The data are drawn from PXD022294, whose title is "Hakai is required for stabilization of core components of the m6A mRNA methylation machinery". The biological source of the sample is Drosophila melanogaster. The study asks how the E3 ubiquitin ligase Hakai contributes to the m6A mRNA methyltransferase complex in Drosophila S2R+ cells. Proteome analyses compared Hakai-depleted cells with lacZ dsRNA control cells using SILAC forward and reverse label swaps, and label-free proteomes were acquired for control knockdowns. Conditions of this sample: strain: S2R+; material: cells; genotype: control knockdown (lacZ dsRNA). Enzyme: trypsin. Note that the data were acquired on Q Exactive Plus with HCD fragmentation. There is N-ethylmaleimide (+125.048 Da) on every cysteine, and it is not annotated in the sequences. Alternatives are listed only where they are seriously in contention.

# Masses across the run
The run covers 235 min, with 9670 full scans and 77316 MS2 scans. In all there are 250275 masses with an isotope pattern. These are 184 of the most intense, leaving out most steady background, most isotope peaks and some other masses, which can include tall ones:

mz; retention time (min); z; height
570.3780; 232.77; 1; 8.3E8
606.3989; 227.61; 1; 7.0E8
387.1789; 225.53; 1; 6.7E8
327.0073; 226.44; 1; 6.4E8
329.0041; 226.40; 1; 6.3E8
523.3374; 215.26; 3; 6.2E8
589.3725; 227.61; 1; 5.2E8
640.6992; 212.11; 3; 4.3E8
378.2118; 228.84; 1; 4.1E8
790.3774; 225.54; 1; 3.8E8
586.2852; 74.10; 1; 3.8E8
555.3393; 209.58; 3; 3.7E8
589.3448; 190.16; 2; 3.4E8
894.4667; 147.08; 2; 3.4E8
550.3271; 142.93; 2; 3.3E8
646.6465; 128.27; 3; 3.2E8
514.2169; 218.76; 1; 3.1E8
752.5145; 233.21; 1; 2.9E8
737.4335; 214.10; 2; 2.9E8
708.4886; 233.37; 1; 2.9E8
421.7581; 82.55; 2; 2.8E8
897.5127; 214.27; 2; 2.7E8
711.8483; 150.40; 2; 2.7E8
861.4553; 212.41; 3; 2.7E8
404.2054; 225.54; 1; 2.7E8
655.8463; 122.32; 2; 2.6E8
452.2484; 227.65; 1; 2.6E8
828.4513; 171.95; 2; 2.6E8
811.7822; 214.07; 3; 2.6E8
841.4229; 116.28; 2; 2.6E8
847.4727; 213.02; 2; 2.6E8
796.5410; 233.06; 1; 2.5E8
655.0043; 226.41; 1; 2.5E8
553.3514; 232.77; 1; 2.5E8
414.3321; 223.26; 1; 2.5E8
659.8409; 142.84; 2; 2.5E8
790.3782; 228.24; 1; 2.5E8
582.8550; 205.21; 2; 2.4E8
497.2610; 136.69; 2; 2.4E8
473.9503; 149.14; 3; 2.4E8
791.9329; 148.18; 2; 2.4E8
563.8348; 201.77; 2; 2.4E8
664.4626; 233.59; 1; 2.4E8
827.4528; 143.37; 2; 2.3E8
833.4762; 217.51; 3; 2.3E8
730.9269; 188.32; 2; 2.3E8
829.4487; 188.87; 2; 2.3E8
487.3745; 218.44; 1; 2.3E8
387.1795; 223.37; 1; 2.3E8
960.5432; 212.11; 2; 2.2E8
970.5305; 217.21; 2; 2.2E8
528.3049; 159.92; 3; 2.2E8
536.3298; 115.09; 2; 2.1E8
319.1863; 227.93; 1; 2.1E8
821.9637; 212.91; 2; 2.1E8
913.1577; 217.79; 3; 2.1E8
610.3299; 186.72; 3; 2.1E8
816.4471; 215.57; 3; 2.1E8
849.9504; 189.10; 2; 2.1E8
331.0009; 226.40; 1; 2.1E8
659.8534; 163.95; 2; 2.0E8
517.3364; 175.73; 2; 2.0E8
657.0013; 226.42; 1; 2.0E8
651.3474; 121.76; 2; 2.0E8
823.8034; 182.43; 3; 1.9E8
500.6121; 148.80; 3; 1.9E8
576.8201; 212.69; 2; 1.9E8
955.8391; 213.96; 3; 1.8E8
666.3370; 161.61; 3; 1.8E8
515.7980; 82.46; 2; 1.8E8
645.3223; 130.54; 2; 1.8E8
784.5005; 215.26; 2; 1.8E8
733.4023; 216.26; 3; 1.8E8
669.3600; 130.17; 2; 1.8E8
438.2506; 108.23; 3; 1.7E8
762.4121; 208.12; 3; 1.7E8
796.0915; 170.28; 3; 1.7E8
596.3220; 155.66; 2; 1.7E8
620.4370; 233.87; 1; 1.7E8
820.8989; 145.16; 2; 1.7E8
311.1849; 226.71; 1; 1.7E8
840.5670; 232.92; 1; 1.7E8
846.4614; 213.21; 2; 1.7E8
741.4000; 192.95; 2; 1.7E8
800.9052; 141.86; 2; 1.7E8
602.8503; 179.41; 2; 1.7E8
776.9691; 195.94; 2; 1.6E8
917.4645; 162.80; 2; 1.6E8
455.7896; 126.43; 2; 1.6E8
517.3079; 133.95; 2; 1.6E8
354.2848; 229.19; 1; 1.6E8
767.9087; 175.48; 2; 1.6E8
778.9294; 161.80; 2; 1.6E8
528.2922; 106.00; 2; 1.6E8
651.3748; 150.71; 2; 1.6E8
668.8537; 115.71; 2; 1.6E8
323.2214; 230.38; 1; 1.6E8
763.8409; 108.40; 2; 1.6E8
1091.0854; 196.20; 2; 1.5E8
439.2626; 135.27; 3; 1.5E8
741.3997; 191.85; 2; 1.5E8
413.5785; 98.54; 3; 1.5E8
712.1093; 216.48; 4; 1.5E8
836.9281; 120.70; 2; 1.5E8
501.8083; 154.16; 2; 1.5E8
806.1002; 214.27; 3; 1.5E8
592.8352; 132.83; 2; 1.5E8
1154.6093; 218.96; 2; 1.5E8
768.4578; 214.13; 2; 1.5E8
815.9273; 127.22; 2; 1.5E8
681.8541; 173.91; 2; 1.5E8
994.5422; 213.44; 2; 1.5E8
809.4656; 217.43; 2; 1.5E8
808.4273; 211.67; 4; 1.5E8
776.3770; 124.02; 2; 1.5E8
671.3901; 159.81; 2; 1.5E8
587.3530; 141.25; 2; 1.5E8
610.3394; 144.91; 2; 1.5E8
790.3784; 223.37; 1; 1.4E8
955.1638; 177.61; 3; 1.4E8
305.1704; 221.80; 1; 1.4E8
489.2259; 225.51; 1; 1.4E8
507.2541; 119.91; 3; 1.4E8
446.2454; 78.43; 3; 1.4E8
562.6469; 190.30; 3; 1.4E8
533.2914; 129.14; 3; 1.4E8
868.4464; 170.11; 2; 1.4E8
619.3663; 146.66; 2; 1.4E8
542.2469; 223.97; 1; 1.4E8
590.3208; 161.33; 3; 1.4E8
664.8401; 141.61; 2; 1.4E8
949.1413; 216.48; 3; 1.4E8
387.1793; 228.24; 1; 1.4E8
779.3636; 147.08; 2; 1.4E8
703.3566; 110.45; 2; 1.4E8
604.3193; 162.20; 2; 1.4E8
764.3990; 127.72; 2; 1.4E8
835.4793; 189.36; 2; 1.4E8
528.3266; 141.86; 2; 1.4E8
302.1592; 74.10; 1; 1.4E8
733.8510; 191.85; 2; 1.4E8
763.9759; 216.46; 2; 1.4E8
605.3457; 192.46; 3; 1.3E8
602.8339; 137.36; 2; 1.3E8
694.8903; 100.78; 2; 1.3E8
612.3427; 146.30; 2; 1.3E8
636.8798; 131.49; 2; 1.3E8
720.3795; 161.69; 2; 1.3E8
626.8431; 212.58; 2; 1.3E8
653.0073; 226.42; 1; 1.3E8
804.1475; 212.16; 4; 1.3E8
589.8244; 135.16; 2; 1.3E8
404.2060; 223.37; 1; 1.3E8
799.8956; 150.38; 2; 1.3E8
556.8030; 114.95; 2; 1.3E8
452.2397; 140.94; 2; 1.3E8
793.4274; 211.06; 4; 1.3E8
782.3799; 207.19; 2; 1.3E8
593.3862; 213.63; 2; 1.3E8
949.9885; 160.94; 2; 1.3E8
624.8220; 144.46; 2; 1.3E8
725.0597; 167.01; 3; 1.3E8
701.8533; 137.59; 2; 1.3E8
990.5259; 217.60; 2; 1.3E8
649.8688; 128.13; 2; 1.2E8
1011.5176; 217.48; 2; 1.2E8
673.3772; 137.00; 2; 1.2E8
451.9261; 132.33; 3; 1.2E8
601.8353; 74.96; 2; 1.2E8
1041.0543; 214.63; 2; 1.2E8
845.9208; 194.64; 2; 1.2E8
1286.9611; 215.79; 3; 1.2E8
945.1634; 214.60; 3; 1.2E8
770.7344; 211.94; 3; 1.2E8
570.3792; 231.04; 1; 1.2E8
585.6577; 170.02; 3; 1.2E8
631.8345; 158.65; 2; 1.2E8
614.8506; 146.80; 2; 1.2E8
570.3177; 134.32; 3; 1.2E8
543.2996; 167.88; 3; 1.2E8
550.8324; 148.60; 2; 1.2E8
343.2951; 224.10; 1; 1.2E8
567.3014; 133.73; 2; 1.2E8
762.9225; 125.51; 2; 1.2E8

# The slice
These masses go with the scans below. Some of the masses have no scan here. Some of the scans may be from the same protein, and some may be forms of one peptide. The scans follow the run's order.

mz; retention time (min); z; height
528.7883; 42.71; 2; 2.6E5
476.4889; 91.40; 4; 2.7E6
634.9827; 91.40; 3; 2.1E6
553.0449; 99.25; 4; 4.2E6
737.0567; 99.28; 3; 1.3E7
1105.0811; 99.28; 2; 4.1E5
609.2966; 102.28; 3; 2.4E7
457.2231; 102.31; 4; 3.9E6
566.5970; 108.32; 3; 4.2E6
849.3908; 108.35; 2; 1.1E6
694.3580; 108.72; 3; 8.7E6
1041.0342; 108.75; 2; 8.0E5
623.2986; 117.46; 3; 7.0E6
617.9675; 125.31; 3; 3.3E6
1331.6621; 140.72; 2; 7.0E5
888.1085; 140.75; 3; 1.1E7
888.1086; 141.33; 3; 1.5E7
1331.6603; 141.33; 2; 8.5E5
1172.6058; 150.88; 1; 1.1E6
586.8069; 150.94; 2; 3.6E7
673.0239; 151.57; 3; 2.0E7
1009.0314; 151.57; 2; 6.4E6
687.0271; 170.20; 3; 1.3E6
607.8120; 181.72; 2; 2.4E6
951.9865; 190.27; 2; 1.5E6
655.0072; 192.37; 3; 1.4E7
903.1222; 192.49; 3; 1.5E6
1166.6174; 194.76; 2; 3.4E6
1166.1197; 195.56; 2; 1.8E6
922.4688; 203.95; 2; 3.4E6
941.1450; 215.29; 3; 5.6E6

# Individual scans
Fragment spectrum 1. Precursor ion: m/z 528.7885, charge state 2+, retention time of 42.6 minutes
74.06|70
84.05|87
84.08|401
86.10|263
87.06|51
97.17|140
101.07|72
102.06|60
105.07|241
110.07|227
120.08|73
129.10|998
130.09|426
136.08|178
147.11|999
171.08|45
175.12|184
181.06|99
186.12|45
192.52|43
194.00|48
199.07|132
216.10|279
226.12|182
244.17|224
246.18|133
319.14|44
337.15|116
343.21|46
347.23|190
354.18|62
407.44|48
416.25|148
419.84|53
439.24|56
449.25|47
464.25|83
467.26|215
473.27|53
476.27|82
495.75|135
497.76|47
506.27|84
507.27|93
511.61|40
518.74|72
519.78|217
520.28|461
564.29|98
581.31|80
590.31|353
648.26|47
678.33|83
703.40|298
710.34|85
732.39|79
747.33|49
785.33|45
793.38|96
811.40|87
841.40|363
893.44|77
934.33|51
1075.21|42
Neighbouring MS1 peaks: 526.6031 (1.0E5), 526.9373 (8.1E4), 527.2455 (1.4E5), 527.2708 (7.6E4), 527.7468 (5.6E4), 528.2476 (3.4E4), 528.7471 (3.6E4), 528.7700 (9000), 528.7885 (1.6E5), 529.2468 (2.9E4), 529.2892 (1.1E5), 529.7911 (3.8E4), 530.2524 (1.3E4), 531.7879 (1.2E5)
Peptide call: [Gln->pyro-Glu]-QNKLNETVK - very strong
Assignments: 74.06 (T immonium), 84.05 (a1), 84.08 (K-NH3 immonium), 86.10 (L/I immonium), 87.06 (N immonium), 101.07 (Q immonium), 102.06 (E immonium), 129.10 (y1-H2O), 130.09 (y1-NH3), 147.11 (y1), 246.18 (y2), 337.15 (b3-NH3), 347.23 (y3), 354.18 (b3), 416.25 (y7^2+), 449.25 (b4-H2O), 467.26 (b4), 473.27 (y8^2+), 476.27 (y4), 519.78 (prec-H2O^2+), 520.28 (prec-NH3^2+), 581.31 (b5), 590.31 (y5), 703.40 (y6), 710.34 (b6), 793.38 (b7-H2O), 811.40 (b7), 893.44 (b8-NH3)

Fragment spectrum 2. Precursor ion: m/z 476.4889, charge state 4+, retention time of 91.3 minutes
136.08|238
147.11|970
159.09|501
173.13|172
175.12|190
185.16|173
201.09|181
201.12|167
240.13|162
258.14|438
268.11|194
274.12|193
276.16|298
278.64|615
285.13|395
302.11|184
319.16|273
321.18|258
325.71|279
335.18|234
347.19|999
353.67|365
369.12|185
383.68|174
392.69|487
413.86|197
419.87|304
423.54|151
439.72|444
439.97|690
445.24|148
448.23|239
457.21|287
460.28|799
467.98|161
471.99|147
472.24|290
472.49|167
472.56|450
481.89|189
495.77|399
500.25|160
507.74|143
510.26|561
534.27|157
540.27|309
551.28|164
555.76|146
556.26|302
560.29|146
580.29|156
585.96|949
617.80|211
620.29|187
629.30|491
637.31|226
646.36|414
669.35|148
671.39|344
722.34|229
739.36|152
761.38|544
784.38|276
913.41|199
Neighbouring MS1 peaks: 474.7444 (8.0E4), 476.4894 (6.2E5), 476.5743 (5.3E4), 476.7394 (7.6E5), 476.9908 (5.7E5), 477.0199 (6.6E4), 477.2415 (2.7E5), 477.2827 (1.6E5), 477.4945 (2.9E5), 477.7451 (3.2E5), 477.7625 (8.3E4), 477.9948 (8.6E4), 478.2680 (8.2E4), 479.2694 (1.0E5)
Peptide call: FHRDIDETKDWIAEK - very strong
Assignments: 147.11 (y1), 159.09 (W immonium), 201.09 (internal AE), 258.14 (y2-H2O), 274.12 (internal DW-CO), 276.16 (y2), 278.64 (b4^2+), 285.13 (b2), 302.11 (internal DW), 335.18 (b5^2+), 347.19 (y3), 392.69 (b6^2+), 419.87 (b10^3+), 439.72 (y14^4+), 439.97 (y14^4+ 13C), 445.24 (y7^2+), 457.21 (b7^2+), 460.28 (y4), 471.99 (prec-H2O^4+), 472.24 (prec-NH3^4+), 472.49 (prec-NH3^4+ 13C), 481.89 (b11^3+), 495.77 (y8^2+), 500.25 (internal RDID), 507.74 (b8^2+), 540.27 (y13^3+), 551.28 (y9-H2O^2+), 556.26 (b4), 560.29 (y9^2+), 585.96 (y14^3+), 617.80 (y10^2+), 620.29 (b10-H2O^2+), 629.30 (b10^2+), 646.36 (y5), 669.35 (b5), 722.34 (b11^2+), 761.38 (y6), 784.38 (b6), 913.41 (b7)

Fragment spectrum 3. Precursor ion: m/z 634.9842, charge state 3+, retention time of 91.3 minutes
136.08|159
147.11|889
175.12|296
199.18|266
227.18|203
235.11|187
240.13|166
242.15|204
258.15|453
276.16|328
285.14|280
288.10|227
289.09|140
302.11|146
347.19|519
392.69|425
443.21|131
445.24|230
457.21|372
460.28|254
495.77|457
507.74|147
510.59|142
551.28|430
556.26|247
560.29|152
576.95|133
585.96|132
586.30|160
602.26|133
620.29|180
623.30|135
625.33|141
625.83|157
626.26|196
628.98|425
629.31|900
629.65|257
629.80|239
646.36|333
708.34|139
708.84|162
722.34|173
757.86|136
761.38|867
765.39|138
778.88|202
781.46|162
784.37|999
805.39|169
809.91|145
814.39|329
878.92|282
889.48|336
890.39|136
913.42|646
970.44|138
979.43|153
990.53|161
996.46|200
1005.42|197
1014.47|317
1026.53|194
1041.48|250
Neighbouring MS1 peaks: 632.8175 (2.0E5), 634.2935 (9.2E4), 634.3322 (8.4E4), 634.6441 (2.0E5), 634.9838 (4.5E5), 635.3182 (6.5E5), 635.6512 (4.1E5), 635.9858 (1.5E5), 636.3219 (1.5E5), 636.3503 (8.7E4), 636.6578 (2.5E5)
Same neutral mass as scan 2, at another charge and at about the same time. Recurring here: scan 2's y3, y4, y5, y6, y7^2+, y8^2+, y9^2+ and y14^3+.
Peptide call: FHRDIDETKDWIAEK - very strong
Assignments: 147.11 (y1), 258.15 (y2-H2O), 276.16 (y2), 285.14 (b2), 302.11 (internal DW), 347.19 (y3), 392.69 (b6^2+), 445.24 (y7^2+), 457.21 (b7^2+), 460.28 (y4), 495.77 (y8^2+), 507.74 (b8^2+), 551.28 (y9-H2O^2+), 556.26 (b4), 560.29 (y9^2+), 585.96 (y14^3+), 586.30 (y14^3+ 13C), 620.29 (b10-H2O^2+), 628.98 (prec-H2O^3+), 646.36 (y5), 722.34 (b11^2+), 761.38 (y6), 778.88 (b12^2+), 784.37 (b6), 805.39 (b13-H2O^2+), 809.91 (y13^2+), 814.39 (b13^2+), 878.92 (b14^2+), 889.48 (y7), 913.42 (b7), 990.53 (y8), 996.46 (b8-H2O), 1014.47 (b8)

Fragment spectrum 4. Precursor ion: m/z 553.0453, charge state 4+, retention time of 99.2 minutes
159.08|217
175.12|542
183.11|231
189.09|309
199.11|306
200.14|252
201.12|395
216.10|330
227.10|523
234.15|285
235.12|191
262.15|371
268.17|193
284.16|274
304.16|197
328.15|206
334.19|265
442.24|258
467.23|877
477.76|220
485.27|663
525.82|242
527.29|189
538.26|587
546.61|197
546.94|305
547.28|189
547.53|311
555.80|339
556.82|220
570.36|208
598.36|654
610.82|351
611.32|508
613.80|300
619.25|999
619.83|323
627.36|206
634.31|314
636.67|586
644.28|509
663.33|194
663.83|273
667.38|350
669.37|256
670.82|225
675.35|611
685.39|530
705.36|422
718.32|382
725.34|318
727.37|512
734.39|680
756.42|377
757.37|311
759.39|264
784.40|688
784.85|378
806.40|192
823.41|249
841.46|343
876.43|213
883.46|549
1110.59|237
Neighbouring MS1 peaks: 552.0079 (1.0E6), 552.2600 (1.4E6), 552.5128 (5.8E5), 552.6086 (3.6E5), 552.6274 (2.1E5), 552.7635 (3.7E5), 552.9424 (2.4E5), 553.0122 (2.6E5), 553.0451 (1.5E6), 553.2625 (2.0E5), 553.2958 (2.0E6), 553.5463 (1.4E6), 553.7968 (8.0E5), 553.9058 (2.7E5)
Peptide call: KIDAGLSASQQNLVDNHSIAK - strong
Assignments: 200.14 (y2-H2O), 201.12 (y2-NH3), 334.19 (b7-H2O^2+), 442.24 (y8^2+), 477.76 (b10-NH3^2+), 485.27 (b5), 547.28 (y10-NH3^2+), 555.80 (y10^2+), 570.36 (a6), 598.36 (b6), 610.82 (y11-H2O^2+), 611.32 (y11-NH3^2+), 619.83 (y11^2+), 667.38 (b7-H2O), 669.37 (y6), 675.35 (y12-NH3^2+), 685.39 (b7), 727.37 (y13^2+), 756.42 (b8), 784.40 (y7), 806.40 (y15^2+), 883.46 (y8), 1110.59 (y10)

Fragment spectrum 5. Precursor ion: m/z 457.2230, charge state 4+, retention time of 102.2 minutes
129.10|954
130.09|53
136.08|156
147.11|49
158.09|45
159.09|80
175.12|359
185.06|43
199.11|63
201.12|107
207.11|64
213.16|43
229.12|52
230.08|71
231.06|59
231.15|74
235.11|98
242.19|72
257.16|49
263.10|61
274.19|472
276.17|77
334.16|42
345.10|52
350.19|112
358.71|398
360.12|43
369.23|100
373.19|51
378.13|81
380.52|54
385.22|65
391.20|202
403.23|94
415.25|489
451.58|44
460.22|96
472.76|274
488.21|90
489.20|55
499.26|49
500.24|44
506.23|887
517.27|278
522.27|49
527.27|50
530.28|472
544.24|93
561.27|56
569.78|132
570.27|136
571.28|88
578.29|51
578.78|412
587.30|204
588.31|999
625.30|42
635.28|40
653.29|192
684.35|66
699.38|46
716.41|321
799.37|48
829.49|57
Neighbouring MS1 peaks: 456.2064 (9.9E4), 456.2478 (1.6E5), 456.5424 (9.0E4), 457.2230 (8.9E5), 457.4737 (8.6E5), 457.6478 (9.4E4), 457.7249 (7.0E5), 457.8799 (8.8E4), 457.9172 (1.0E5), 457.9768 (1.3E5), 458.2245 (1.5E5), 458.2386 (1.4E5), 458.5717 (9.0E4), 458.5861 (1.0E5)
Peptide call: KFDDFNDDLKANEVR - very strong
Assignments: 158.09 (y1-NH3), 175.12 (y1), 201.12 (internal DL-CO), 229.12 (internal DL), 230.08 (internal ND), 231.06 (internal DD), 235.11 (internal FD-CO), 242.19 (internal LK), 257.16 (y2-NH3), 263.10 (internal FD), 274.19 (y2), 276.17 (b2), 345.10 (internal NDD), 350.19 (y6-NH3^2+), 358.71 (y6^2+), 373.19 (b3-H2O), 378.13 (internal FDD), 385.22 (y3-H2O), 391.20 (b3), 403.23 (y3), 415.25 (y7^2+), 472.76 (y8^2+), 488.21 (b4-H2O), 489.20 (b4-NH3), 499.26 (y4-H2O), 500.24 (y4-NH3), 506.23 (b4), 517.27 (y4), 530.28 (y9^2+), 571.28 (y5-NH3), 578.29 (y10-H2O^2+), 578.78 (y10-NH3^2+), 587.30 (y10^2+), 588.31 (y5), 625.30 (a5), 635.28 (b5-H2O), 653.29 (b5), 699.38 (y6-NH3), 716.41 (y6), 829.49 (y7)

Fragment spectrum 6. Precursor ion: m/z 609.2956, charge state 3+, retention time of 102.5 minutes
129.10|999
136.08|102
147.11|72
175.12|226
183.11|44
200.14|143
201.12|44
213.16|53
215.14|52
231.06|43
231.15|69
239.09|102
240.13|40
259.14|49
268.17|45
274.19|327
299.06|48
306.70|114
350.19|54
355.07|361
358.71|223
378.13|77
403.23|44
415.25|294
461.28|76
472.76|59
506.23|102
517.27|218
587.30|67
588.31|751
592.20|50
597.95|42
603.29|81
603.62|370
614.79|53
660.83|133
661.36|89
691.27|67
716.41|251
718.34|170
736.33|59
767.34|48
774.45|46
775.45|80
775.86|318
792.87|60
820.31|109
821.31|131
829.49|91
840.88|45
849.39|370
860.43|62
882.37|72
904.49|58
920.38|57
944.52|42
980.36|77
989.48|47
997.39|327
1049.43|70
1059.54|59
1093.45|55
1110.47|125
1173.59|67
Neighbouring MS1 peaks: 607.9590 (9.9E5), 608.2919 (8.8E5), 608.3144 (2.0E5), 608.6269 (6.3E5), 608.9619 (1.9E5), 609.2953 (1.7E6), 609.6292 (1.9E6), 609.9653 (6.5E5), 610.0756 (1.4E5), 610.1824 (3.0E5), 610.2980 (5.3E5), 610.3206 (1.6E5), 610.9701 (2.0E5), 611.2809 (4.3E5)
Same neutral mass as scan 5, at another charge and at about the same time. The peaks in common include scan 5's y4, y5, y6, y6^2+, y7, y7^2+, y8^2+ and y10^2+.
Peptide call: KFDDFNDDLKANEVR - very strong
Assignments: 175.12 (y1), 200.14 (internal KA), 231.06 (internal DD), 274.19 (y2), 350.19 (y6-NH3^2+), 358.71 (y6^2+), 378.13 (internal FDD), 403.23 (y3), 415.25 (y7^2+), 472.76 (y8^2+), 506.23 (b4), 517.27 (y4), 587.30 (y10^2+), 588.31 (y5), 603.29 (prec-H2O^3+), 603.62 (prec-NH3^3+), 660.83 (y11^2+), 716.41 (y6), 718.34 (y12^2+), 767.34 (b6), 775.86 (y13^2+), 829.49 (y7), 840.88 (y14-NH3^2+), 849.39 (y14^2+), 882.37 (b7), 944.52 (y8), 980.36 (b8-NH3), 997.39 (b8), 1059.54 (y9), 1093.45 (b9-NH3), 1110.47 (b9), 1173.59 (y10)

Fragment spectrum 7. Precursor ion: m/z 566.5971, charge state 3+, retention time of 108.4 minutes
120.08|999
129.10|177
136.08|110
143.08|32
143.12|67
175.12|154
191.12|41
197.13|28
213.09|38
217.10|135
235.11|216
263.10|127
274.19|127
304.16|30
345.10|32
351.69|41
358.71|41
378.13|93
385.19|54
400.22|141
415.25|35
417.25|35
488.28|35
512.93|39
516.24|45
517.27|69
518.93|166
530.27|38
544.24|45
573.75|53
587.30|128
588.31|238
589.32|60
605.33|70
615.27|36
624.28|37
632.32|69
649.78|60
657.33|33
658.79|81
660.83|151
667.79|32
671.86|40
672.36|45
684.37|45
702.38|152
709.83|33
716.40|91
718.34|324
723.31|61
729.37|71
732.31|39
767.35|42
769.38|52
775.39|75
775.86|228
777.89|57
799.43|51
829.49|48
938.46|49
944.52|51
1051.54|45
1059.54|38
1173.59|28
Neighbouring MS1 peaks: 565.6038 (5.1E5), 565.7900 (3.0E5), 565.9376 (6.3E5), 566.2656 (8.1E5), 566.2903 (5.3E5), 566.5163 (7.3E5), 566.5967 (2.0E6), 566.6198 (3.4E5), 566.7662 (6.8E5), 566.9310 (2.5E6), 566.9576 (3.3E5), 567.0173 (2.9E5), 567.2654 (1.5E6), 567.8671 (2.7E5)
Against scan 5, this peptide measures about 128.09 Da lighter. The peaks in common include scan 5's y4, y5, y6, y6^2+, y7, y7^2+, y9^2+ and y10^2+. Shifted by that mass: that scan's b3 to 263.10 (b2 here), b4 to 378.13 (b3 here).
Peptide call: FDDFNDDLKANEVR - very strong
Assignments: 120.08 (F immonium), 175.12 (y1), 235.11 (a2), 263.10 (b2), 274.19 (y2), 345.10 (internal NDD), 358.71 (y6^2+), 378.13 (b3), 415.25 (y7^2+), 517.27 (y4), 530.27 (y9^2+), 587.30 (y10^2+), 588.31 (y5), 660.83 (y11^2+), 709.83 (y12-NH3^2+), 716.40 (y6), 718.34 (y12^2+), 767.35 (y13-NH3^2+), 775.86 (y13^2+), 829.49 (y7), 944.52 (y8), 1059.54 (y9), 1173.59 (y10)
Probably mixed in: AAPDYKLYGETAIER (3+), giving 143.08 (b2), 304.16 (y2), 417.25 (y3), 488.28 (y4), 775.39 (y7), 938.46 (y8), 1051.54 (y9)

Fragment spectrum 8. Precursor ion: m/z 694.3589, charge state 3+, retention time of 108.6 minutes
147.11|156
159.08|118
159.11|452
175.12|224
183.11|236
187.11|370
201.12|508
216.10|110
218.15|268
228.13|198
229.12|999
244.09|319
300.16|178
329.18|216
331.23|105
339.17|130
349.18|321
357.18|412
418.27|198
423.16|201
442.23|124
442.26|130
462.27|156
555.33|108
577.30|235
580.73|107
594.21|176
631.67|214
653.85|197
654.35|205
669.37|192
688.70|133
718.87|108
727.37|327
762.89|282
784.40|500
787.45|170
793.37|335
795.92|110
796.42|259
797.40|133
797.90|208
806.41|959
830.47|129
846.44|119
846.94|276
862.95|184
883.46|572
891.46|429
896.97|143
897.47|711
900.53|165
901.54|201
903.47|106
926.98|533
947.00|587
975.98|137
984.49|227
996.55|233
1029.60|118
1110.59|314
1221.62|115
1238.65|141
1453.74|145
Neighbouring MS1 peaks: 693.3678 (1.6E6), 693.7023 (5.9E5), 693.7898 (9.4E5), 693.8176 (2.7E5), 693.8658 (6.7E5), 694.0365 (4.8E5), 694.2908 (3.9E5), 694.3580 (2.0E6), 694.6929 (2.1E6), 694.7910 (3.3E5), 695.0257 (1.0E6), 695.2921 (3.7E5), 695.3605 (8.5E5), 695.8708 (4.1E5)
Relative to scan 4, the neutral mass is about 128.10 Da lighter. Shared peaks include that scan's y6, y7, y8, y10, y13^2+ and y15^2+. Shifted by that mass: that scan's b5 to 357.18 (b4 here).
Peptide call: IDAGLSASQQNLVDNHSIAK - very strong
Assignments: 147.11 (y1), 159.08 (internal SA), 201.12 (a2), 216.10 (internal SQ), 218.15 (y2), 228.13 (internal NL), 229.12 (b2), 244.09 (internal DAG), 300.16 (b3), 329.18 (a4), 331.23 (y3), 339.17 (b4-H2O), 357.18 (b4), 418.27 (y4), 442.23 (internal NLVD), 555.33 (y5), 669.37 (y6), 718.87 (y13-NH3^2+), 727.37 (y13^2+), 762.89 (y14^2+), 784.40 (y7), 797.40 (y15-H2O^2+), 797.90 (y15-NH3^2+), 806.41 (y15^2+), 862.95 (y16^2+), 883.46 (y8), 891.46 (y17^2+), 926.98 (y18^2+), 975.98 (y19-NH3^2+), 984.49 (y19^2+), 996.55 (y9), 1110.59 (y10), 1221.62 (y11-NH3), 1238.65 (y11), 1453.74 (y13)

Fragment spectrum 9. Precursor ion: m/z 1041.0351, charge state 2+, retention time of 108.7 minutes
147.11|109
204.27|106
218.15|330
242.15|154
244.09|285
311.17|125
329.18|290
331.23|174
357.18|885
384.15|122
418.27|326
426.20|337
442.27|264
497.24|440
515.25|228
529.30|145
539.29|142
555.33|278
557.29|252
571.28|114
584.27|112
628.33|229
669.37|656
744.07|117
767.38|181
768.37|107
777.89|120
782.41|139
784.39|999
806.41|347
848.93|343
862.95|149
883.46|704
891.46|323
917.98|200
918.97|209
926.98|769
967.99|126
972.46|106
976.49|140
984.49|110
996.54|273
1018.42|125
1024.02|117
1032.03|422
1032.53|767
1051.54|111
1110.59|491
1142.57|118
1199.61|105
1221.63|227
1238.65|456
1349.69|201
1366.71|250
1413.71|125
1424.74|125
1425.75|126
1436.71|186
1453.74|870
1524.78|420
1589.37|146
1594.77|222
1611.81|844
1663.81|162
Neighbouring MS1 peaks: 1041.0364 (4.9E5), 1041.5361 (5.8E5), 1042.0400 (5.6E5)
Same neutral mass as scan 8, at another charge and at about the same time. Recurring here: scan 8's y10, y11, y13, y15^2+, y16^2+, y17^2+, y18^2+ and y19^2+.
Peptide call: IDAGLSASQQNLVDNHSIAK - very strong
Assignments: 147.11 (y1), 218.15 (y2), 242.15 (internal AGL), 244.09 (internal DAG), 329.18 (a4), 331.23 (y3), 357.18 (b4), 418.27 (y4), 529.30 (a6), 539.29 (b6-H2O), 555.33 (y5), 557.29 (b6), 628.33 (b7), 669.37 (y6), 767.38 (y7-NH3), 784.39 (y7), 806.41 (y15^2+), 862.95 (y16^2+), 883.46 (y8), 891.46 (y17^2+), 917.98 (y18-H2O^2+), 926.98 (y18^2+), 984.49 (y19^2+), 996.54 (y9), 1032.03 (prec-H2O^2+), 1032.53 (prec-NH3^2+), 1110.59 (y10), 1221.63 (y11-NH3), 1238.65 (y11), 1349.69 (y12-NH3), 1366.71 (y12), 1436.71 (y13-NH3), 1453.74 (y13), 1524.78 (y14), 1594.77 (y15-NH3), 1611.81 (y15), 1663.81 (b16)

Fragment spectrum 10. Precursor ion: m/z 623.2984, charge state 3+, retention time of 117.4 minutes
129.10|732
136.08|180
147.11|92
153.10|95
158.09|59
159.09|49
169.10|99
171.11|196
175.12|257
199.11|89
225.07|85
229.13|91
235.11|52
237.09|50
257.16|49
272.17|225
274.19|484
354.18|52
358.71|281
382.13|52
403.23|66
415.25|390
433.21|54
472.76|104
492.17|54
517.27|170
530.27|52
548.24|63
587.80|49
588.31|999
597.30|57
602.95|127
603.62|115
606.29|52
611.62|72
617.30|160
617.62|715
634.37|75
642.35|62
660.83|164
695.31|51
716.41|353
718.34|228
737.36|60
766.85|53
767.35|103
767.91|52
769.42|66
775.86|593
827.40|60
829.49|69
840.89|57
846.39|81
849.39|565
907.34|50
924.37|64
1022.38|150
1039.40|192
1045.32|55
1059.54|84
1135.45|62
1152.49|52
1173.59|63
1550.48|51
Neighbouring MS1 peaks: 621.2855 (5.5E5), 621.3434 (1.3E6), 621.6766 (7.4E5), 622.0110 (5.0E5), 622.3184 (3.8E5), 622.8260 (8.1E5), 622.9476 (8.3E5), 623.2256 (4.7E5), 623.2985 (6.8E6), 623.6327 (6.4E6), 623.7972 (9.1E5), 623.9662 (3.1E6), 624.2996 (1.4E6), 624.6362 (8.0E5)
Relative to scan 6, the neutral mass is about 42.01 Da heavier. The peaks in common include that scan's y7^2+, y8^2+, y9, y10, y11^2+, y12^2+, y13^2+ and y14^2+. Moved by the same mass: scan 6's b4 to 548.24, b7 to 924.37, b8 to 1039.40, b9 to 1152.49.
Peptide call: [Acetyl]-KFDDFNDDLKANEVR - strong
Assignments: 158.09 (y1-NH3), 171.11 (b1), 175.12 (y1), 257.16 (y2-NH3), 274.19 (y2), 358.71 (y6^2+), 403.23 (y3), 415.25 (y7^2+), 433.21 (b3), 472.76 (y8^2+), 492.17 (internal DDFN), 517.27 (y4), 530.27 (y9^2+), 548.24 (b4), 588.31 (y5), 617.30 (prec-H2O^3+), 617.62 (prec-NH3^3+), 660.83 (y11^2+), 695.31 (b5), 716.41 (y6), 718.34 (y12^2+), 766.85 (y13-H2O^2+), 767.35 (y13-NH3^2+), 775.86 (y13^2+), 829.49 (y7), 840.89 (y14-NH3^2+), 849.39 (y14^2+), 907.34 (b7-NH3), 924.37 (b7), 1022.38 (b8-NH3), 1039.40 (b8), 1059.54 (y9), 1135.45 (b9-NH3), 1152.49 (b9), 1173.59 (y10)

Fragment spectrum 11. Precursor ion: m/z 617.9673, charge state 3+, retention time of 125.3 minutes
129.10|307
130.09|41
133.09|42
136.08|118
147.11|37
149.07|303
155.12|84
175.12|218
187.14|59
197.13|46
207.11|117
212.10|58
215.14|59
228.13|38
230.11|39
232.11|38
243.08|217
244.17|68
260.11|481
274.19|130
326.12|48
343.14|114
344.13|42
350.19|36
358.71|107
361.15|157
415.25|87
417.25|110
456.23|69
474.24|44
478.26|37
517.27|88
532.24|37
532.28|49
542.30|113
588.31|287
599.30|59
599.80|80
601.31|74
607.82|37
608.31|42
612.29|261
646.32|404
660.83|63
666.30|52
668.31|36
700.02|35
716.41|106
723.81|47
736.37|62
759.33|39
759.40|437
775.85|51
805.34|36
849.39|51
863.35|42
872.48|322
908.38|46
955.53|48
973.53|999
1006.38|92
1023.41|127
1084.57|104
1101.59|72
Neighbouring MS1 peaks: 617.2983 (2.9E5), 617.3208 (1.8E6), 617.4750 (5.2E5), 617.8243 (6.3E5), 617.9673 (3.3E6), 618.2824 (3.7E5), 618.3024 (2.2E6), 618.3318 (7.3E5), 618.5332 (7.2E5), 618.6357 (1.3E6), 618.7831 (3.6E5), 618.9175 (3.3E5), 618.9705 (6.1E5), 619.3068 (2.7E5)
Relative to scan 6, the neutral mass is about 26.02 Da heavier. Recurring here: scan 6's y4, y5, y6, y6^2+, y7^2+, y11^2+, y13^2+ and y14^2+. Shifted by that mass: that scan's b4 to 532.24, b7 to 908.38, b8 to 1023.41.
Peptide call: [Delta:H(2)C(2)]-KFDDFNDDLKANEVR - strong
Assignments: 155.12 (b1), 175.12 (y1), 274.19 (y2), 350.19 (y6-NH3^2+), 358.71 (y6^2+), 415.25 (y7^2+), 517.27 (y4), 532.24 (b4), 588.31 (y5), 612.29 (prec-NH3^3+), 660.83 (y11^2+), 668.31 (b11^2+), 716.41 (y6), 775.85 (y13^2+), 849.39 (y14^2+), 908.38 (b7), 1006.38 (b8-NH3), 1023.41 (b8)

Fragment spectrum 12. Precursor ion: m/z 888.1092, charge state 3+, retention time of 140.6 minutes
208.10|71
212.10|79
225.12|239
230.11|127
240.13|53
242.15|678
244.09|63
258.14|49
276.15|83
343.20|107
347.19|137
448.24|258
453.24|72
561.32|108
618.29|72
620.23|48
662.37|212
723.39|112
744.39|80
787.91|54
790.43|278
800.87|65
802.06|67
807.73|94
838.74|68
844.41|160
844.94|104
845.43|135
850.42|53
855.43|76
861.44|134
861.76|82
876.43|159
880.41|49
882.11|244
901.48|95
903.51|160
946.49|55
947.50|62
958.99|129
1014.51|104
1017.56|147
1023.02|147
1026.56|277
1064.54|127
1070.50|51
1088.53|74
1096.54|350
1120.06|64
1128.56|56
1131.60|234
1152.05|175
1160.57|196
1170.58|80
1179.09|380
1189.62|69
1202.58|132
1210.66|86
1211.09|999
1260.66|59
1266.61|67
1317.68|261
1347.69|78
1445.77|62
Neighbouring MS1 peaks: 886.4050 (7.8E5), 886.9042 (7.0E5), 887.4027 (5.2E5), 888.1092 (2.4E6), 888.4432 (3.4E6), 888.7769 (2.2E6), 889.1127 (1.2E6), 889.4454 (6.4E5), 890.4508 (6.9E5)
Peptide call: IQTQM[Oxidation]QDLNEKWNNLQTLTAEK - very strong
Assignments: 212.10 (internal QT-H2O), 225.12 (b2-NH3), 230.11 (internal QT), 242.15 (b2), 244.09 (internal QD), 258.14 (y2-H2O), 276.15 (y2), 343.20 (b3), 347.19 (y3), 448.24 (y4), 453.24 (b4-H2O), 561.32 (y5), 618.29 (b5), 662.37 (y6), 723.39 (y12^2+), 787.91 (y13^2+), 790.43 (y7), 807.73 (y20^3+), 844.94 (y14^2+), 845.43 (y14^2+ 13C), 850.42 (y21^3+), 880.41 (b14^2+), 882.11 (prec-H2O^3+), 901.48 (y15^2+), 903.51 (y8), 958.99 (y16^2+), 1014.51 (y17-NH3^2+), 1017.56 (y9), 1023.02 (y17^2+), 1064.54 (y18-CH4SO^2+), 1070.50 (b9-H2O), 1096.54 (y18^2+), 1128.56 (y19-CH4SO^2+), 1131.60 (y10), 1152.05 (y19-NH3^2+), 1160.57 (y19^2+), 1179.09 (y20-CH4SO^2+), 1202.58 (y20-NH3^2+), 1211.09 (y20^2+), 1266.61 (y21-NH3^2+), 1317.68 (y11), 1445.77 (y12)

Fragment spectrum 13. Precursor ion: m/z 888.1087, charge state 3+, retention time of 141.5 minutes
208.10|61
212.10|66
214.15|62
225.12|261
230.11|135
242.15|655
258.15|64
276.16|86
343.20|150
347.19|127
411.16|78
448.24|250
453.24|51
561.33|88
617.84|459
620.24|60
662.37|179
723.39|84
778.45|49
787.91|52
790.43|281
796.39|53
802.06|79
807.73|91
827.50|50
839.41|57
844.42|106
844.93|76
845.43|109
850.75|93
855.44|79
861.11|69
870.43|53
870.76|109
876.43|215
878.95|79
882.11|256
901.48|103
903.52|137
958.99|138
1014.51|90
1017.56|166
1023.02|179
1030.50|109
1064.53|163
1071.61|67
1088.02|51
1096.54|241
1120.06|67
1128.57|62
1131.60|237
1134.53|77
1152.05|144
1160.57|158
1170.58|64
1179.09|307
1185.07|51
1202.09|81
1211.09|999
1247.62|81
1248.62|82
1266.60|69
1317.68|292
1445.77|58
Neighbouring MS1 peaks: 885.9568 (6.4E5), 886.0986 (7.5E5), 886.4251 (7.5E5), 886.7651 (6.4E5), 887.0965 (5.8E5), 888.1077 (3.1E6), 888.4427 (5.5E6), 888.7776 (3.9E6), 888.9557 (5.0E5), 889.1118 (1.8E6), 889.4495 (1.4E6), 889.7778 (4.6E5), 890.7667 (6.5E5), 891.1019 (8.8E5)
Same precursor as scan 12. Shared peaks include scan 12's y14^2+, y15^2+, y16^2+, y17^2+, y18^2+, y19^2+, y20^2+ and y20^3+.
Peptide call: IQTQM[Oxidation]QDLNEKWNNLQTLTAEK - very strong
Assignments: 212.10 (internal QT-H2O), 214.15 (a2), 225.12 (b2-NH3), 230.11 (internal QT), 242.15 (b2), 258.15 (y2-H2O), 276.16 (y2), 343.20 (b3), 347.19 (y3), 448.24 (y4), 453.24 (b4-H2O), 561.33 (y5), 662.37 (y6), 723.39 (y12^2+), 787.91 (y13^2+), 790.43 (y7), 807.73 (y20^3+), 844.93 (y14^2+), 882.11 (prec-H2O^3+), 901.48 (y15^2+), 903.52 (y8), 958.99 (y16^2+), 1014.51 (y17-NH3^2+), 1017.56 (y9), 1023.02 (y17^2+), 1064.53 (y18-CH4SO^2+), 1088.02 (y18-NH3^2+), 1096.54 (y18^2+), 1128.57 (y19-CH4SO^2+), 1131.60 (y10), 1152.05 (y19-NH3^2+), 1160.57 (y19^2+), 1179.09 (y20-CH4SO^2+), 1202.09 (y20-H2O^2+), 1211.09 (y20^2+), 1266.60 (y21-NH3^2+), 1317.68 (y11), 1445.77 (y12)

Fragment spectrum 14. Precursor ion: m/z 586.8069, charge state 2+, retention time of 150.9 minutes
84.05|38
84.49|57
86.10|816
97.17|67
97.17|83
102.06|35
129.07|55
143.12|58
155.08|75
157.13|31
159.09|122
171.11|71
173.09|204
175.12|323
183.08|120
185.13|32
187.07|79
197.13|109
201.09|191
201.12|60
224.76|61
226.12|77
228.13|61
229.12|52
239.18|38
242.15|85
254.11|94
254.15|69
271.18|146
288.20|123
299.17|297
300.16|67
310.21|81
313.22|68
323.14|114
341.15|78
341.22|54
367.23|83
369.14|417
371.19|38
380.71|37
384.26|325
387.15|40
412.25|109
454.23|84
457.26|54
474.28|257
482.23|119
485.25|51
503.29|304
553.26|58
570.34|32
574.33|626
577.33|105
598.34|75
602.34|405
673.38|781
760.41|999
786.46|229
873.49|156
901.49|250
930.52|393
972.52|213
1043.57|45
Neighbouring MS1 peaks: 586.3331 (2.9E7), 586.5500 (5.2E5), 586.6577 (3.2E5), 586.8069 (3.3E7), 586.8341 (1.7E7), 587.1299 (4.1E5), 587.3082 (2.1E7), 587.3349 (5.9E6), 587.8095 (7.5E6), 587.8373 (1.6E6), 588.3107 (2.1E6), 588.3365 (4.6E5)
Peptide call: EAADLAQWIR - very strong
Assignments: 84.05 (E-H2O immonium), 86.10 (L/I immonium), 102.06 (a1), 157.13 (internal LA-CO), 159.09 (W immonium), 173.09 (a2), 175.12 (y1), 183.08 (b2-H2O), 185.13 (internal LA), 187.07 (internal AD), 201.09 (b2), 201.12 (internal DL-CO), 229.12 (internal DL), 254.11 (b3-H2O), 271.18 (y2-NH3), 288.20 (y2), 300.16 (internal ADL), 369.14 (b4-H2O), 371.19 (internal AADL), 387.15 (b4), 457.26 (y3-NH3), 474.28 (y3), 482.23 (b5-H2O), 553.26 (b6-H2O), 602.34 (y4), 673.38 (y5), 786.46 (y6), 901.49 (y7), 972.52 (y8), 1043.57 (y9)
Probably mixed in: AGLGLWASQIR (2+), giving 129.07 (b2), 242.15 (b3), 299.17 (b4), 412.25 (b5), 503.29 (y4), 574.33 (y5), 598.34 (b6), 760.41 (y6), 873.49 (y7), 930.52 (y8)

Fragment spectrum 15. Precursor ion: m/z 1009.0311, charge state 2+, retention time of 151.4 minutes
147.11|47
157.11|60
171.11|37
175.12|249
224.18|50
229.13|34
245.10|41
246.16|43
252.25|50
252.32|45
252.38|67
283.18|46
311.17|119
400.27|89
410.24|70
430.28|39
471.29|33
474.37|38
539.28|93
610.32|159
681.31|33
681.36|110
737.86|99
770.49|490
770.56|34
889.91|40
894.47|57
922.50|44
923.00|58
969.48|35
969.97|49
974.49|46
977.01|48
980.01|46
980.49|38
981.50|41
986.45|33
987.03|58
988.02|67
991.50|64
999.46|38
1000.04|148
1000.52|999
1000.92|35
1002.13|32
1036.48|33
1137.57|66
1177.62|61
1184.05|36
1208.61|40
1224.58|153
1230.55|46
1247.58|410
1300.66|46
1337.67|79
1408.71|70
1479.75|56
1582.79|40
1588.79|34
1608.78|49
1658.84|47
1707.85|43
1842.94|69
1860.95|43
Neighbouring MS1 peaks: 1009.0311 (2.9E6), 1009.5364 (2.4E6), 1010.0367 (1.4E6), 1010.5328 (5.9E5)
Peptide call: RQNQINSQYDNLLALAR - very strong
Assignments: 157.11 (y1-H2O), 175.12 (y1), 229.13 (y2-NH3), 246.16 (y2), 430.28 (y4), 681.31 (b11^2+), 737.86 (b12^2+), 770.49 (y7), 969.48 (b8), 1000.52 (prec-NH3^2+), 1230.55 (b10-NH3), 1247.58 (b10), 1658.84 (b14), 1842.94 (b16), 1860.95 (y16)

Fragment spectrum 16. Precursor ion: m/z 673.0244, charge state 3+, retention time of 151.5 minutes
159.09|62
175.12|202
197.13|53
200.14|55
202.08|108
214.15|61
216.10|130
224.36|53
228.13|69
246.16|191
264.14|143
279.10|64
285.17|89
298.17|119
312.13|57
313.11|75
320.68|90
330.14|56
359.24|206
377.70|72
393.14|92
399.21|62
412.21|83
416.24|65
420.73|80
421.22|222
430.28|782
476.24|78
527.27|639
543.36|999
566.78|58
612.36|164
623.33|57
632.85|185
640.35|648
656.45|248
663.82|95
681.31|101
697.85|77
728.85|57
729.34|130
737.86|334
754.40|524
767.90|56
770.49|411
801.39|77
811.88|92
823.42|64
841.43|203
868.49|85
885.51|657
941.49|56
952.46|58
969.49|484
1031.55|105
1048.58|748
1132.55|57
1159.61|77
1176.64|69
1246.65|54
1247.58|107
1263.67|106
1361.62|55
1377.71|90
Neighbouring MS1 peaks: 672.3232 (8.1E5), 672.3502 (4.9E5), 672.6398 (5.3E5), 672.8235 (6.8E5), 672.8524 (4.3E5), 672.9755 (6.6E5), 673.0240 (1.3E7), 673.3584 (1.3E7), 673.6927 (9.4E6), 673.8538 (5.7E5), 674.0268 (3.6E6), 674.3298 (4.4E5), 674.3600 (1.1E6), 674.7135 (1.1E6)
The same neutral mass as scan 15, in a different charge state and at about the same time. Recurring here: scan 15's b8, b10, b11^2+, b12^2+, y1, y2, y4 and y7.
Peptide call: RQNQINSQYDNLLALAR - very strong
Assignments: 175.12 (y1), 200.14 (internal IN-CO), 202.08 (internal NS), 216.10 (internal SQ), 228.13 (internal IN), 246.16 (y2), 264.14 (b4^2+), 279.10 (internal YD), 285.17 (b2), 312.13 (internal NSQ-H2O), 320.68 (b5^2+), 330.14 (internal NSQ), 359.24 (y3), 377.70 (b6^2+), 393.14 (internal YDN), 399.21 (b3), 412.21 (b7-H2O^2+), 421.22 (b7^2+), 430.28 (y4), 476.24 (b8-H2O^2+), 527.27 (b4), 543.36 (y5), 566.78 (b9^2+), 612.36 (a5), 623.33 (b5-NH3), 640.35 (b5), 656.45 (y6), 681.31 (b11^2+), 728.85 (b12-H2O^2+), 729.34 (b12-NH3^2+), 737.86 (b12^2+), 754.40 (b6), 770.49 (y7), 823.42 (b7-H2O), 841.43 (b7), 868.49 (y8-NH3), 885.51 (y8), 941.49 (a8), 952.46 (b8-NH3), 969.49 (b8), 1031.55 (y9-NH3), 1048.58 (y9), 1132.55 (b9), 1159.61 (y10-NH3), 1176.64 (y10), 1246.65 (y11-NH3), 1247.58 (b10), 1263.67 (y11), 1361.62 (b11), 1377.71 (y12)

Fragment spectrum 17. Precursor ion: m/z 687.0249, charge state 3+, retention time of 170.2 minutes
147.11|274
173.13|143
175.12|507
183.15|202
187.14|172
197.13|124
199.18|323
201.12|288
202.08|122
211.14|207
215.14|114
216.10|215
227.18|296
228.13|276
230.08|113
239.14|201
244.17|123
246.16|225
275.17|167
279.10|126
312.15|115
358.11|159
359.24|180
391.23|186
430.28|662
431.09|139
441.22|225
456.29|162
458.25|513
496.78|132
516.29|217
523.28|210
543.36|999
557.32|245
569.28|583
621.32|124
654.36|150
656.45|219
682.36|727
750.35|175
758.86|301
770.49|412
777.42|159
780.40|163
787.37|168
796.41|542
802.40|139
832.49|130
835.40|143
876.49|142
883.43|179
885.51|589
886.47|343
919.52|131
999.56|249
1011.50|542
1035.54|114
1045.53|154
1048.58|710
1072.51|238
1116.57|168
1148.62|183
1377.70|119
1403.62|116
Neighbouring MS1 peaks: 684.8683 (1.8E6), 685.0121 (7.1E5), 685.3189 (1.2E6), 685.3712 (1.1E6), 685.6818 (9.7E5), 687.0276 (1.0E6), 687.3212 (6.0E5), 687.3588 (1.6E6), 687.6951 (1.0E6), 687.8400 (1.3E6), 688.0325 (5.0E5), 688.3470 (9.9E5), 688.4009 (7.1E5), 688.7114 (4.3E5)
Against scan 16, this peptide measures about 42.00 Da heavier. Recurring here: scan 16's y2, y3, y4, y5, y6, y7, y8 and y9. Shifted by that mass: that scan's b3 to 441.22, b4 to 569.28, b5 to 682.36, b6 to 796.41, b7 to 883.43.
Peptide call: [Acetyl]-RQNQINSQYDNLLALAR - moderate
Assignments: 175.12 (y1), 199.18 (internal LL-CO), 202.08 (internal NS), 216.10 (internal SQ), 227.18 (internal LL), 228.13 (internal IN), 230.08 (internal DN), 246.16 (y2), 279.10 (internal YD), 359.24 (y3), 430.28 (y4), 441.22 (b3), 543.36 (y5), 569.28 (b4), 654.36 (a5), 656.45 (y6), 682.36 (b5), 750.35 (b12-NH3^2+), 758.86 (b12^2+), 770.49 (y7), 796.41 (b6), 883.43 (b7), 885.51 (y8), 1011.50 (b8), 1048.58 (y9), 1403.62 (b11)

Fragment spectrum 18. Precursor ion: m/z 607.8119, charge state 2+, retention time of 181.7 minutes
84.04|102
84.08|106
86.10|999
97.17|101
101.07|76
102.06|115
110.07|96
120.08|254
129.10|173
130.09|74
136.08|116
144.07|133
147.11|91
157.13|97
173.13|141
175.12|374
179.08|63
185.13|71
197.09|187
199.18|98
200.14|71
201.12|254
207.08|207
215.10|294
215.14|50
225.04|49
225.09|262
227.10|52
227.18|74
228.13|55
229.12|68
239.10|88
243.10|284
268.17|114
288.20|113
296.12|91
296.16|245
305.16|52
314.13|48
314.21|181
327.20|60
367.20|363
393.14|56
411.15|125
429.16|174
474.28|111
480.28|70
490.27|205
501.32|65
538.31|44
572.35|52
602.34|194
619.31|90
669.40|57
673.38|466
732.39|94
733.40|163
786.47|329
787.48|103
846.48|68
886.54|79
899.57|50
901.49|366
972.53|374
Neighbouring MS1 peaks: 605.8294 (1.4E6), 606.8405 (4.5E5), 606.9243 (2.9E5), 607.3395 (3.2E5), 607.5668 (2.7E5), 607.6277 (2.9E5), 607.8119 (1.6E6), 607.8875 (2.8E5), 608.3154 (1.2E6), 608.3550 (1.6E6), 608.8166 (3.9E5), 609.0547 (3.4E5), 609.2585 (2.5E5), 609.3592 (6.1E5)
Relative to scan 14, the neutral mass is about 42.01 Da heavier. Shared peaks include that scan's y1, y2, y3, y4, y5, y6, y7 and y8. Shifted by that mass: scan 14's b2 to 243.10, b4 to 429.16.
Peptide call: [Acetyl]-EAADLAQWIR - weak
Assignments: 84.04 (E-H2O immonium), 86.10 (L/I immonium), 101.07 (Q immonium), 102.06 (E immonium), 144.07 (a1), 157.13 (internal LA-CO), 175.12 (y1), 185.13 (internal LA), 201.12 (internal DL-CO), 215.10 (a2), 225.09 (b2-H2O), 229.12 (internal DL), 243.10 (b2), 288.20 (y2), 296.12 (b3-H2O), 314.13 (b3), 411.15 (b4-H2O), 429.16 (b4), 474.28 (y3), 602.34 (y4), 673.38 (y5), 786.47 (y6), 901.49 (y7), 972.53 (y8)

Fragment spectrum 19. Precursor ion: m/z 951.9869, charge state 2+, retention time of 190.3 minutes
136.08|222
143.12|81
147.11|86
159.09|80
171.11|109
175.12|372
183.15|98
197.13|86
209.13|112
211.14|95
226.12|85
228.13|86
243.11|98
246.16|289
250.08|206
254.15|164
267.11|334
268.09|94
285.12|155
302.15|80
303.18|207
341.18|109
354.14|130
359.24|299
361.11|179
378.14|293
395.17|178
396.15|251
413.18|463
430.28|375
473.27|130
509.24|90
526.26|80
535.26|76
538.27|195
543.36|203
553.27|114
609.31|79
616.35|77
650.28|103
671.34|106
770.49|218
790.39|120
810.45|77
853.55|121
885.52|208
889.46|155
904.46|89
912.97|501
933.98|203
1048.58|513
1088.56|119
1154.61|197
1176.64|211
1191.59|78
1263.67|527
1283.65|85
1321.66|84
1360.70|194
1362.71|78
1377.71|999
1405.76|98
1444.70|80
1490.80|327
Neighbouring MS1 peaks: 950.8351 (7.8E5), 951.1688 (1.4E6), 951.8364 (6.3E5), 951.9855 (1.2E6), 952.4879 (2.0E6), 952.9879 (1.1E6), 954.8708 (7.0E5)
Relative to scan 15, the neutral mass is about 114.09 Da lighter. Shared peaks include scan 15's y1, y2, y4 and y7.
Peptide call: [Acetyl]-QNQINSQYDNLLALAR - moderate
Assignments: 136.08 (Y immonium), 175.12 (y1), 228.13 (internal IN), 243.11 (internal NQ), 246.16 (y2), 267.11 (b2-H2O), 268.09 (b2-NH3), 285.12 (b2), 359.24 (y3), 395.17 (b3-H2O), 396.15 (b3-NH3), 413.18 (b3), 430.28 (y4), 509.24 (b4-NH3), 526.26 (b4), 543.36 (y5), 770.49 (y7), 885.52 (y8), 1048.58 (y9), 1176.64 (y10), 1263.67 (y11), 1360.70 (y12-NH3), 1377.71 (y12), 1490.80 (y13)

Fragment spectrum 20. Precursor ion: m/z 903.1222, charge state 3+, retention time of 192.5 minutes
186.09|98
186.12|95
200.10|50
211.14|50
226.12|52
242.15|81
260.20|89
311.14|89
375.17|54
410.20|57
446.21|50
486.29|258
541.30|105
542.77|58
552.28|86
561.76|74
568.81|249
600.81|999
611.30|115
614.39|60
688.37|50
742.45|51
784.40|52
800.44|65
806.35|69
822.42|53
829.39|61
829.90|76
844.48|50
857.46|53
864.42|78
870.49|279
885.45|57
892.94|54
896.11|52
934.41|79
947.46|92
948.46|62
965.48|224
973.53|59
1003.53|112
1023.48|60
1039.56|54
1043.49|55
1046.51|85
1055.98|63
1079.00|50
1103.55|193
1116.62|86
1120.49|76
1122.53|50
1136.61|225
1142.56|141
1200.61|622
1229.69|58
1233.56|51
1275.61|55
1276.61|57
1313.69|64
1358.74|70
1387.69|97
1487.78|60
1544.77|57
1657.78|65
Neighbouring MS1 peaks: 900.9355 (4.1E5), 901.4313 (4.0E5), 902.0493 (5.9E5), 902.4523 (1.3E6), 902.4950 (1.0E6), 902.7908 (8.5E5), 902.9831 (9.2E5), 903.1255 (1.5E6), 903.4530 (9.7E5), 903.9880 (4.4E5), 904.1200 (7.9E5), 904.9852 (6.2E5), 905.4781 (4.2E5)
Peptide call: DKENHAQIADVVGEDLEEVEVLQK - strong
Assignments: 226.12 (b2-H2O), 561.76 (b10^2+), 611.30 (b11^2+), 784.40 (y14-H2O^2+), 806.35 (b7-NH3), 844.48 (y7), 973.53 (y8), 1046.51 (b19^2+), 1122.53 (b10), 1387.69 (y12)

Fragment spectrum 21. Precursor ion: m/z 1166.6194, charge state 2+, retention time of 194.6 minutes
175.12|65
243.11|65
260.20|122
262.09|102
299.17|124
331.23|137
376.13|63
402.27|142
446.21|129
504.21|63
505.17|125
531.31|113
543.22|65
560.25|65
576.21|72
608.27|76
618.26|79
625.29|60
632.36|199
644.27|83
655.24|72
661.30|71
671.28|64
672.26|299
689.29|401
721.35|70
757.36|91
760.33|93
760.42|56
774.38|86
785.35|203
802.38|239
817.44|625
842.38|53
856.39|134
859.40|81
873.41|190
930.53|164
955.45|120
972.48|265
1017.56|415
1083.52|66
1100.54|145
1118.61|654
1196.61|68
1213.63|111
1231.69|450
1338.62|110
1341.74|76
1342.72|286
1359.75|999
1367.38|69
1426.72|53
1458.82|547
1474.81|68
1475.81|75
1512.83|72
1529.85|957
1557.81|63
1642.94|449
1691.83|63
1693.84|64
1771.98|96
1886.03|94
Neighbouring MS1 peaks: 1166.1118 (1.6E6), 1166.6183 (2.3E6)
Peptide call: LANM[Oxidation]NEIAVQLTSLGQTEAALK picked at isotope +1 - very strong
Assignments: 260.20 (y2), 262.09 (internal NM[Oxidation]), 299.17 (b3), 331.23 (y3), 376.13 (internal NM[Oxidation]N), 402.27 (y4), 446.21 (b4), 504.21 (internal M[Oxidation]NEI), 505.17 (internal NM[Oxidation]NE), 531.31 (y5), 543.22 (b5-NH3), 560.25 (b5), 625.29 (b6-CH4SO), 632.36 (y6), 661.30 (a6), 671.28 (b6-H2O), 672.26 (b6-NH3), 689.29 (b6), 760.42 (y7), 774.38 (a7), 785.35 (b7-NH3), 802.38 (b7), 817.44 (y8), 856.39 (b8-NH3), 873.41 (b8), 930.53 (y9), 955.45 (b9-NH3), 972.48 (b9), 1017.56 (y10), 1083.52 (b10-NH3), 1100.54 (b10), 1118.61 (y11), 1196.61 (b11-NH3), 1213.63 (b11), 1231.69 (y12), 1341.74 (y13-H2O), 1342.72 (y13-NH3), 1359.75 (y13), 1458.82 (y14), 1512.83 (y15-NH3), 1529.85 (y15), 1642.94 (y16), 1771.98 (y17), 1886.03 (y18)

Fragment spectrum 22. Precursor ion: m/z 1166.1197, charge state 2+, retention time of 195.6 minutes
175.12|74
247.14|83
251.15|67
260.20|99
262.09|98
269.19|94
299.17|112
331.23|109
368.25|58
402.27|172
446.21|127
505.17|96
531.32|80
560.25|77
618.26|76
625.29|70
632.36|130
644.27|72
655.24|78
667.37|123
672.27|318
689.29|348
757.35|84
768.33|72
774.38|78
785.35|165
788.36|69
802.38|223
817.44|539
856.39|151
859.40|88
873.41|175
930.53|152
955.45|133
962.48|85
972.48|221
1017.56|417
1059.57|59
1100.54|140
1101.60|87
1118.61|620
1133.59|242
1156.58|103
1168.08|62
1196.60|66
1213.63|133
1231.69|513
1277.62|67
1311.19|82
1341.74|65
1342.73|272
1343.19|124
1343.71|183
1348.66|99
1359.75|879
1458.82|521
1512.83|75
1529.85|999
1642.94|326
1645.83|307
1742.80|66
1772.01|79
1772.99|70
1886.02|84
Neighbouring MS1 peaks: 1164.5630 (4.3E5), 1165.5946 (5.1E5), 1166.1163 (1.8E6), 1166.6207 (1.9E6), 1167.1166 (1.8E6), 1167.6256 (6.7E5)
Peptide call: LANM[Oxidation]NEIAVQLTSLGQTEAALK - very strong
Assignments: 260.20 (y2), 262.09 (internal NM[Oxidation]), 299.17 (b3), 331.23 (y3), 402.27 (y4), 446.21 (b4), 505.17 (internal NM[Oxidation]NE), 531.32 (y5), 560.25 (b5), 625.29 (b6-CH4SO), 632.36 (y6), 672.27 (b6-NH3), 689.29 (b6), 774.38 (a7), 785.35 (b7-NH3), 802.38 (b7), 817.44 (y8), 856.39 (b8-NH3), 873.41 (b8), 930.53 (y9), 955.45 (b9-NH3), 972.48 (b9), 1017.56 (y10), 1100.54 (b10), 1118.61 (y11), 1196.60 (b11-NH3), 1213.63 (b11), 1231.69 (y12), 1341.74 (y13-H2O), 1342.73 (y13-NH3), 1359.75 (y13), 1458.82 (y14), 1512.83 (y15-NH3), 1529.85 (y15), 1642.94 (y16), 1886.02 (y18)

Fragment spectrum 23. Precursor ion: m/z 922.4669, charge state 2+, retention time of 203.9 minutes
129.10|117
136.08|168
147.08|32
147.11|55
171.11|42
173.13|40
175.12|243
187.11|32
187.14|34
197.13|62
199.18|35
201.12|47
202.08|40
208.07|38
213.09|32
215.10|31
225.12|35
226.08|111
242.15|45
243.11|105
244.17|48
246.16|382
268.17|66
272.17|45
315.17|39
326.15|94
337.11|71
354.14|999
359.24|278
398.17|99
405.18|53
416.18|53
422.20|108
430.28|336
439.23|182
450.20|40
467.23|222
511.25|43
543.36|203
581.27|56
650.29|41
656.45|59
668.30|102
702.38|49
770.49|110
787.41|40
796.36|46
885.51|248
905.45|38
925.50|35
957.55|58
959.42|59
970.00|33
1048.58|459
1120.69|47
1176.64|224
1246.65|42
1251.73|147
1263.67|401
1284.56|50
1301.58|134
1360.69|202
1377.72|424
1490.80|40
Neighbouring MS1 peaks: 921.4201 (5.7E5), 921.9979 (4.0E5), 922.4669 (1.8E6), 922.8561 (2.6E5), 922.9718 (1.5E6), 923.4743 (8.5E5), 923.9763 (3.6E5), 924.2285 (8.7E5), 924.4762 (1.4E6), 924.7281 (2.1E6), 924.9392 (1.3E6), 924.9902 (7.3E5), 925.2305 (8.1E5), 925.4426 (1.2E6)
Compared with scan 15, the neutral mass is about 173.13 Da lighter. The peaks in common include that scan's y1, y2, y4 and y7. Shifted by that mass: scan 15's b8 to 796.36 (b7 here).
Peptide call: [Gln->pyro-Glu]-QNQINSQYDNLLALAR - very strong
Assignments: 136.08 (Y immonium), 175.12 (y1), 202.08 (internal NS), 208.07 (b2-H2O), 226.08 (b2), 242.15 (internal QI), 243.11 (internal NQ), 246.16 (y2), 315.17 (internal INS), 326.15 (a3), 337.11 (b3-NH3), 354.14 (b3), 359.24 (y3), 430.28 (y4), 439.23 (a4), 450.20 (b4-NH3), 467.23 (b4), 543.36 (y5), 581.27 (b5), 650.29 (b6-H2O), 656.45 (y6), 668.30 (b6), 770.49 (y7), 796.36 (b7), 885.51 (y8), 959.42 (b8), 1048.58 (y9), 1176.64 (y10), 1246.65 (y11-NH3), 1263.67 (y11), 1301.58 (b11), 1360.69 (y12-NH3), 1377.72 (y12), 1490.80 (y13)

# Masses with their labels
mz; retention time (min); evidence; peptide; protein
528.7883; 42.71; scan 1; [Gln->pyro-Glu]-QNKLNETVK; alpha-Spec
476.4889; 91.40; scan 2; FHRDIDETKDWIAEK; alpha-Spec
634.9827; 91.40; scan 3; FHRDIDETKDWIAEK; alpha-Spec
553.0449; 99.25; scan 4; KIDAGLSASQQNLVDNHSIAK; alpha-Spec
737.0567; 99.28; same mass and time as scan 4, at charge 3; KIDAGLSASQQNLVDNHSIAK; alpha-Spec
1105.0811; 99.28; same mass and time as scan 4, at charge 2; KIDAGLSASQQNLVDNHSIAK; alpha-Spec
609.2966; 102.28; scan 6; KFDDFNDDLKANEVR; alpha-Spec
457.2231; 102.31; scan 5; KFDDFNDDLKANEVR; alpha-Spec
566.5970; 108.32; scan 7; FDDFNDDLKANEVR; alpha-Spec
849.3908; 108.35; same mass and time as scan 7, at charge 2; FDDFNDDLKANEVR; alpha-Spec
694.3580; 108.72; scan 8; IDAGLSASQQNLVDNHSIAK; alpha-Spec
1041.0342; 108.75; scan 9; IDAGLSASQQNLVDNHSIAK; alpha-Spec
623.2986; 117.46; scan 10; [Acetyl]-KFDDFNDDLKANEVR; alpha-Spec
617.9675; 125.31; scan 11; [Delta:H(2)C(2)]-KFDDFNDDLKANEVR; alpha-Spec
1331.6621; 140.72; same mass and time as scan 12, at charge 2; IQTQM[Oxidation]QDLNEKWNNLQTLTAEK; alpha-Spec
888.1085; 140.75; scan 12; IQTQM[Oxidation]QDLNEKWNNLQTLTAEK; alpha-Spec
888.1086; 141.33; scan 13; IQTQM[Oxidation]QDLNEKWNNLQTLTAEK; alpha-Spec
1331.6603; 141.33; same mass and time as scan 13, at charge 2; IQTQM[Oxidation]QDLNEKWNNLQTLTAEK; alpha-Spec
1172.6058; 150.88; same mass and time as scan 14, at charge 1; EAADLAQWIR; alpha-Spec
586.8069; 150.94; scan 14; EAADLAQWIR; alpha-Spec
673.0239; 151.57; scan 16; RQNQINSQYDNLLALAR; alpha-Spec
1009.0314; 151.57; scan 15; RQNQINSQYDNLLALAR; alpha-Spec
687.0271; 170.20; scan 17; [Acetyl]-RQNQINSQYDNLLALAR (uncertain); alpha-Spec, if the peptide is right
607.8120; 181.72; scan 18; [Acetyl]-EAADLAQWIR (uncertain); alpha-Spec, if the peptide is right
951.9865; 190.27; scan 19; [Acetyl]-QNQINSQYDNLLALAR (uncertain); alpha-Spec, if the peptide is right
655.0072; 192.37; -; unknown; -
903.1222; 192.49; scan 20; DKENHAQIADVVGEDLEEVEVLQK; alpha-Spec
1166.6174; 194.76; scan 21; LANM[Oxidation]NEIAVQLTSLGQTEAALK picked at isotope +1; alpha-Spec
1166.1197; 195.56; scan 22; LANM[Oxidation]NEIAVQLTSLGQTEAALK; alpha-Spec
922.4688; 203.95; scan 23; [Gln->pyro-Glu]-QNQINSQYDNLLALAR; alpha-Spec
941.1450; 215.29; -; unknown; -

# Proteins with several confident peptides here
- Scans 1, 2, 3, 4, 5, 6, 7, 8, 9, 10, 11, 12, 13, 14, 15, 16, 20, 21, 22 and 23: 12 peptides of Spectrin alpha chain (alpha-Spec, P13395). These scans cover residues 1026-1063, 1066-1074, 1081-1173 and 1186-1200 of its 2415 residues. Scans 17, 18 and 19 may belong here too.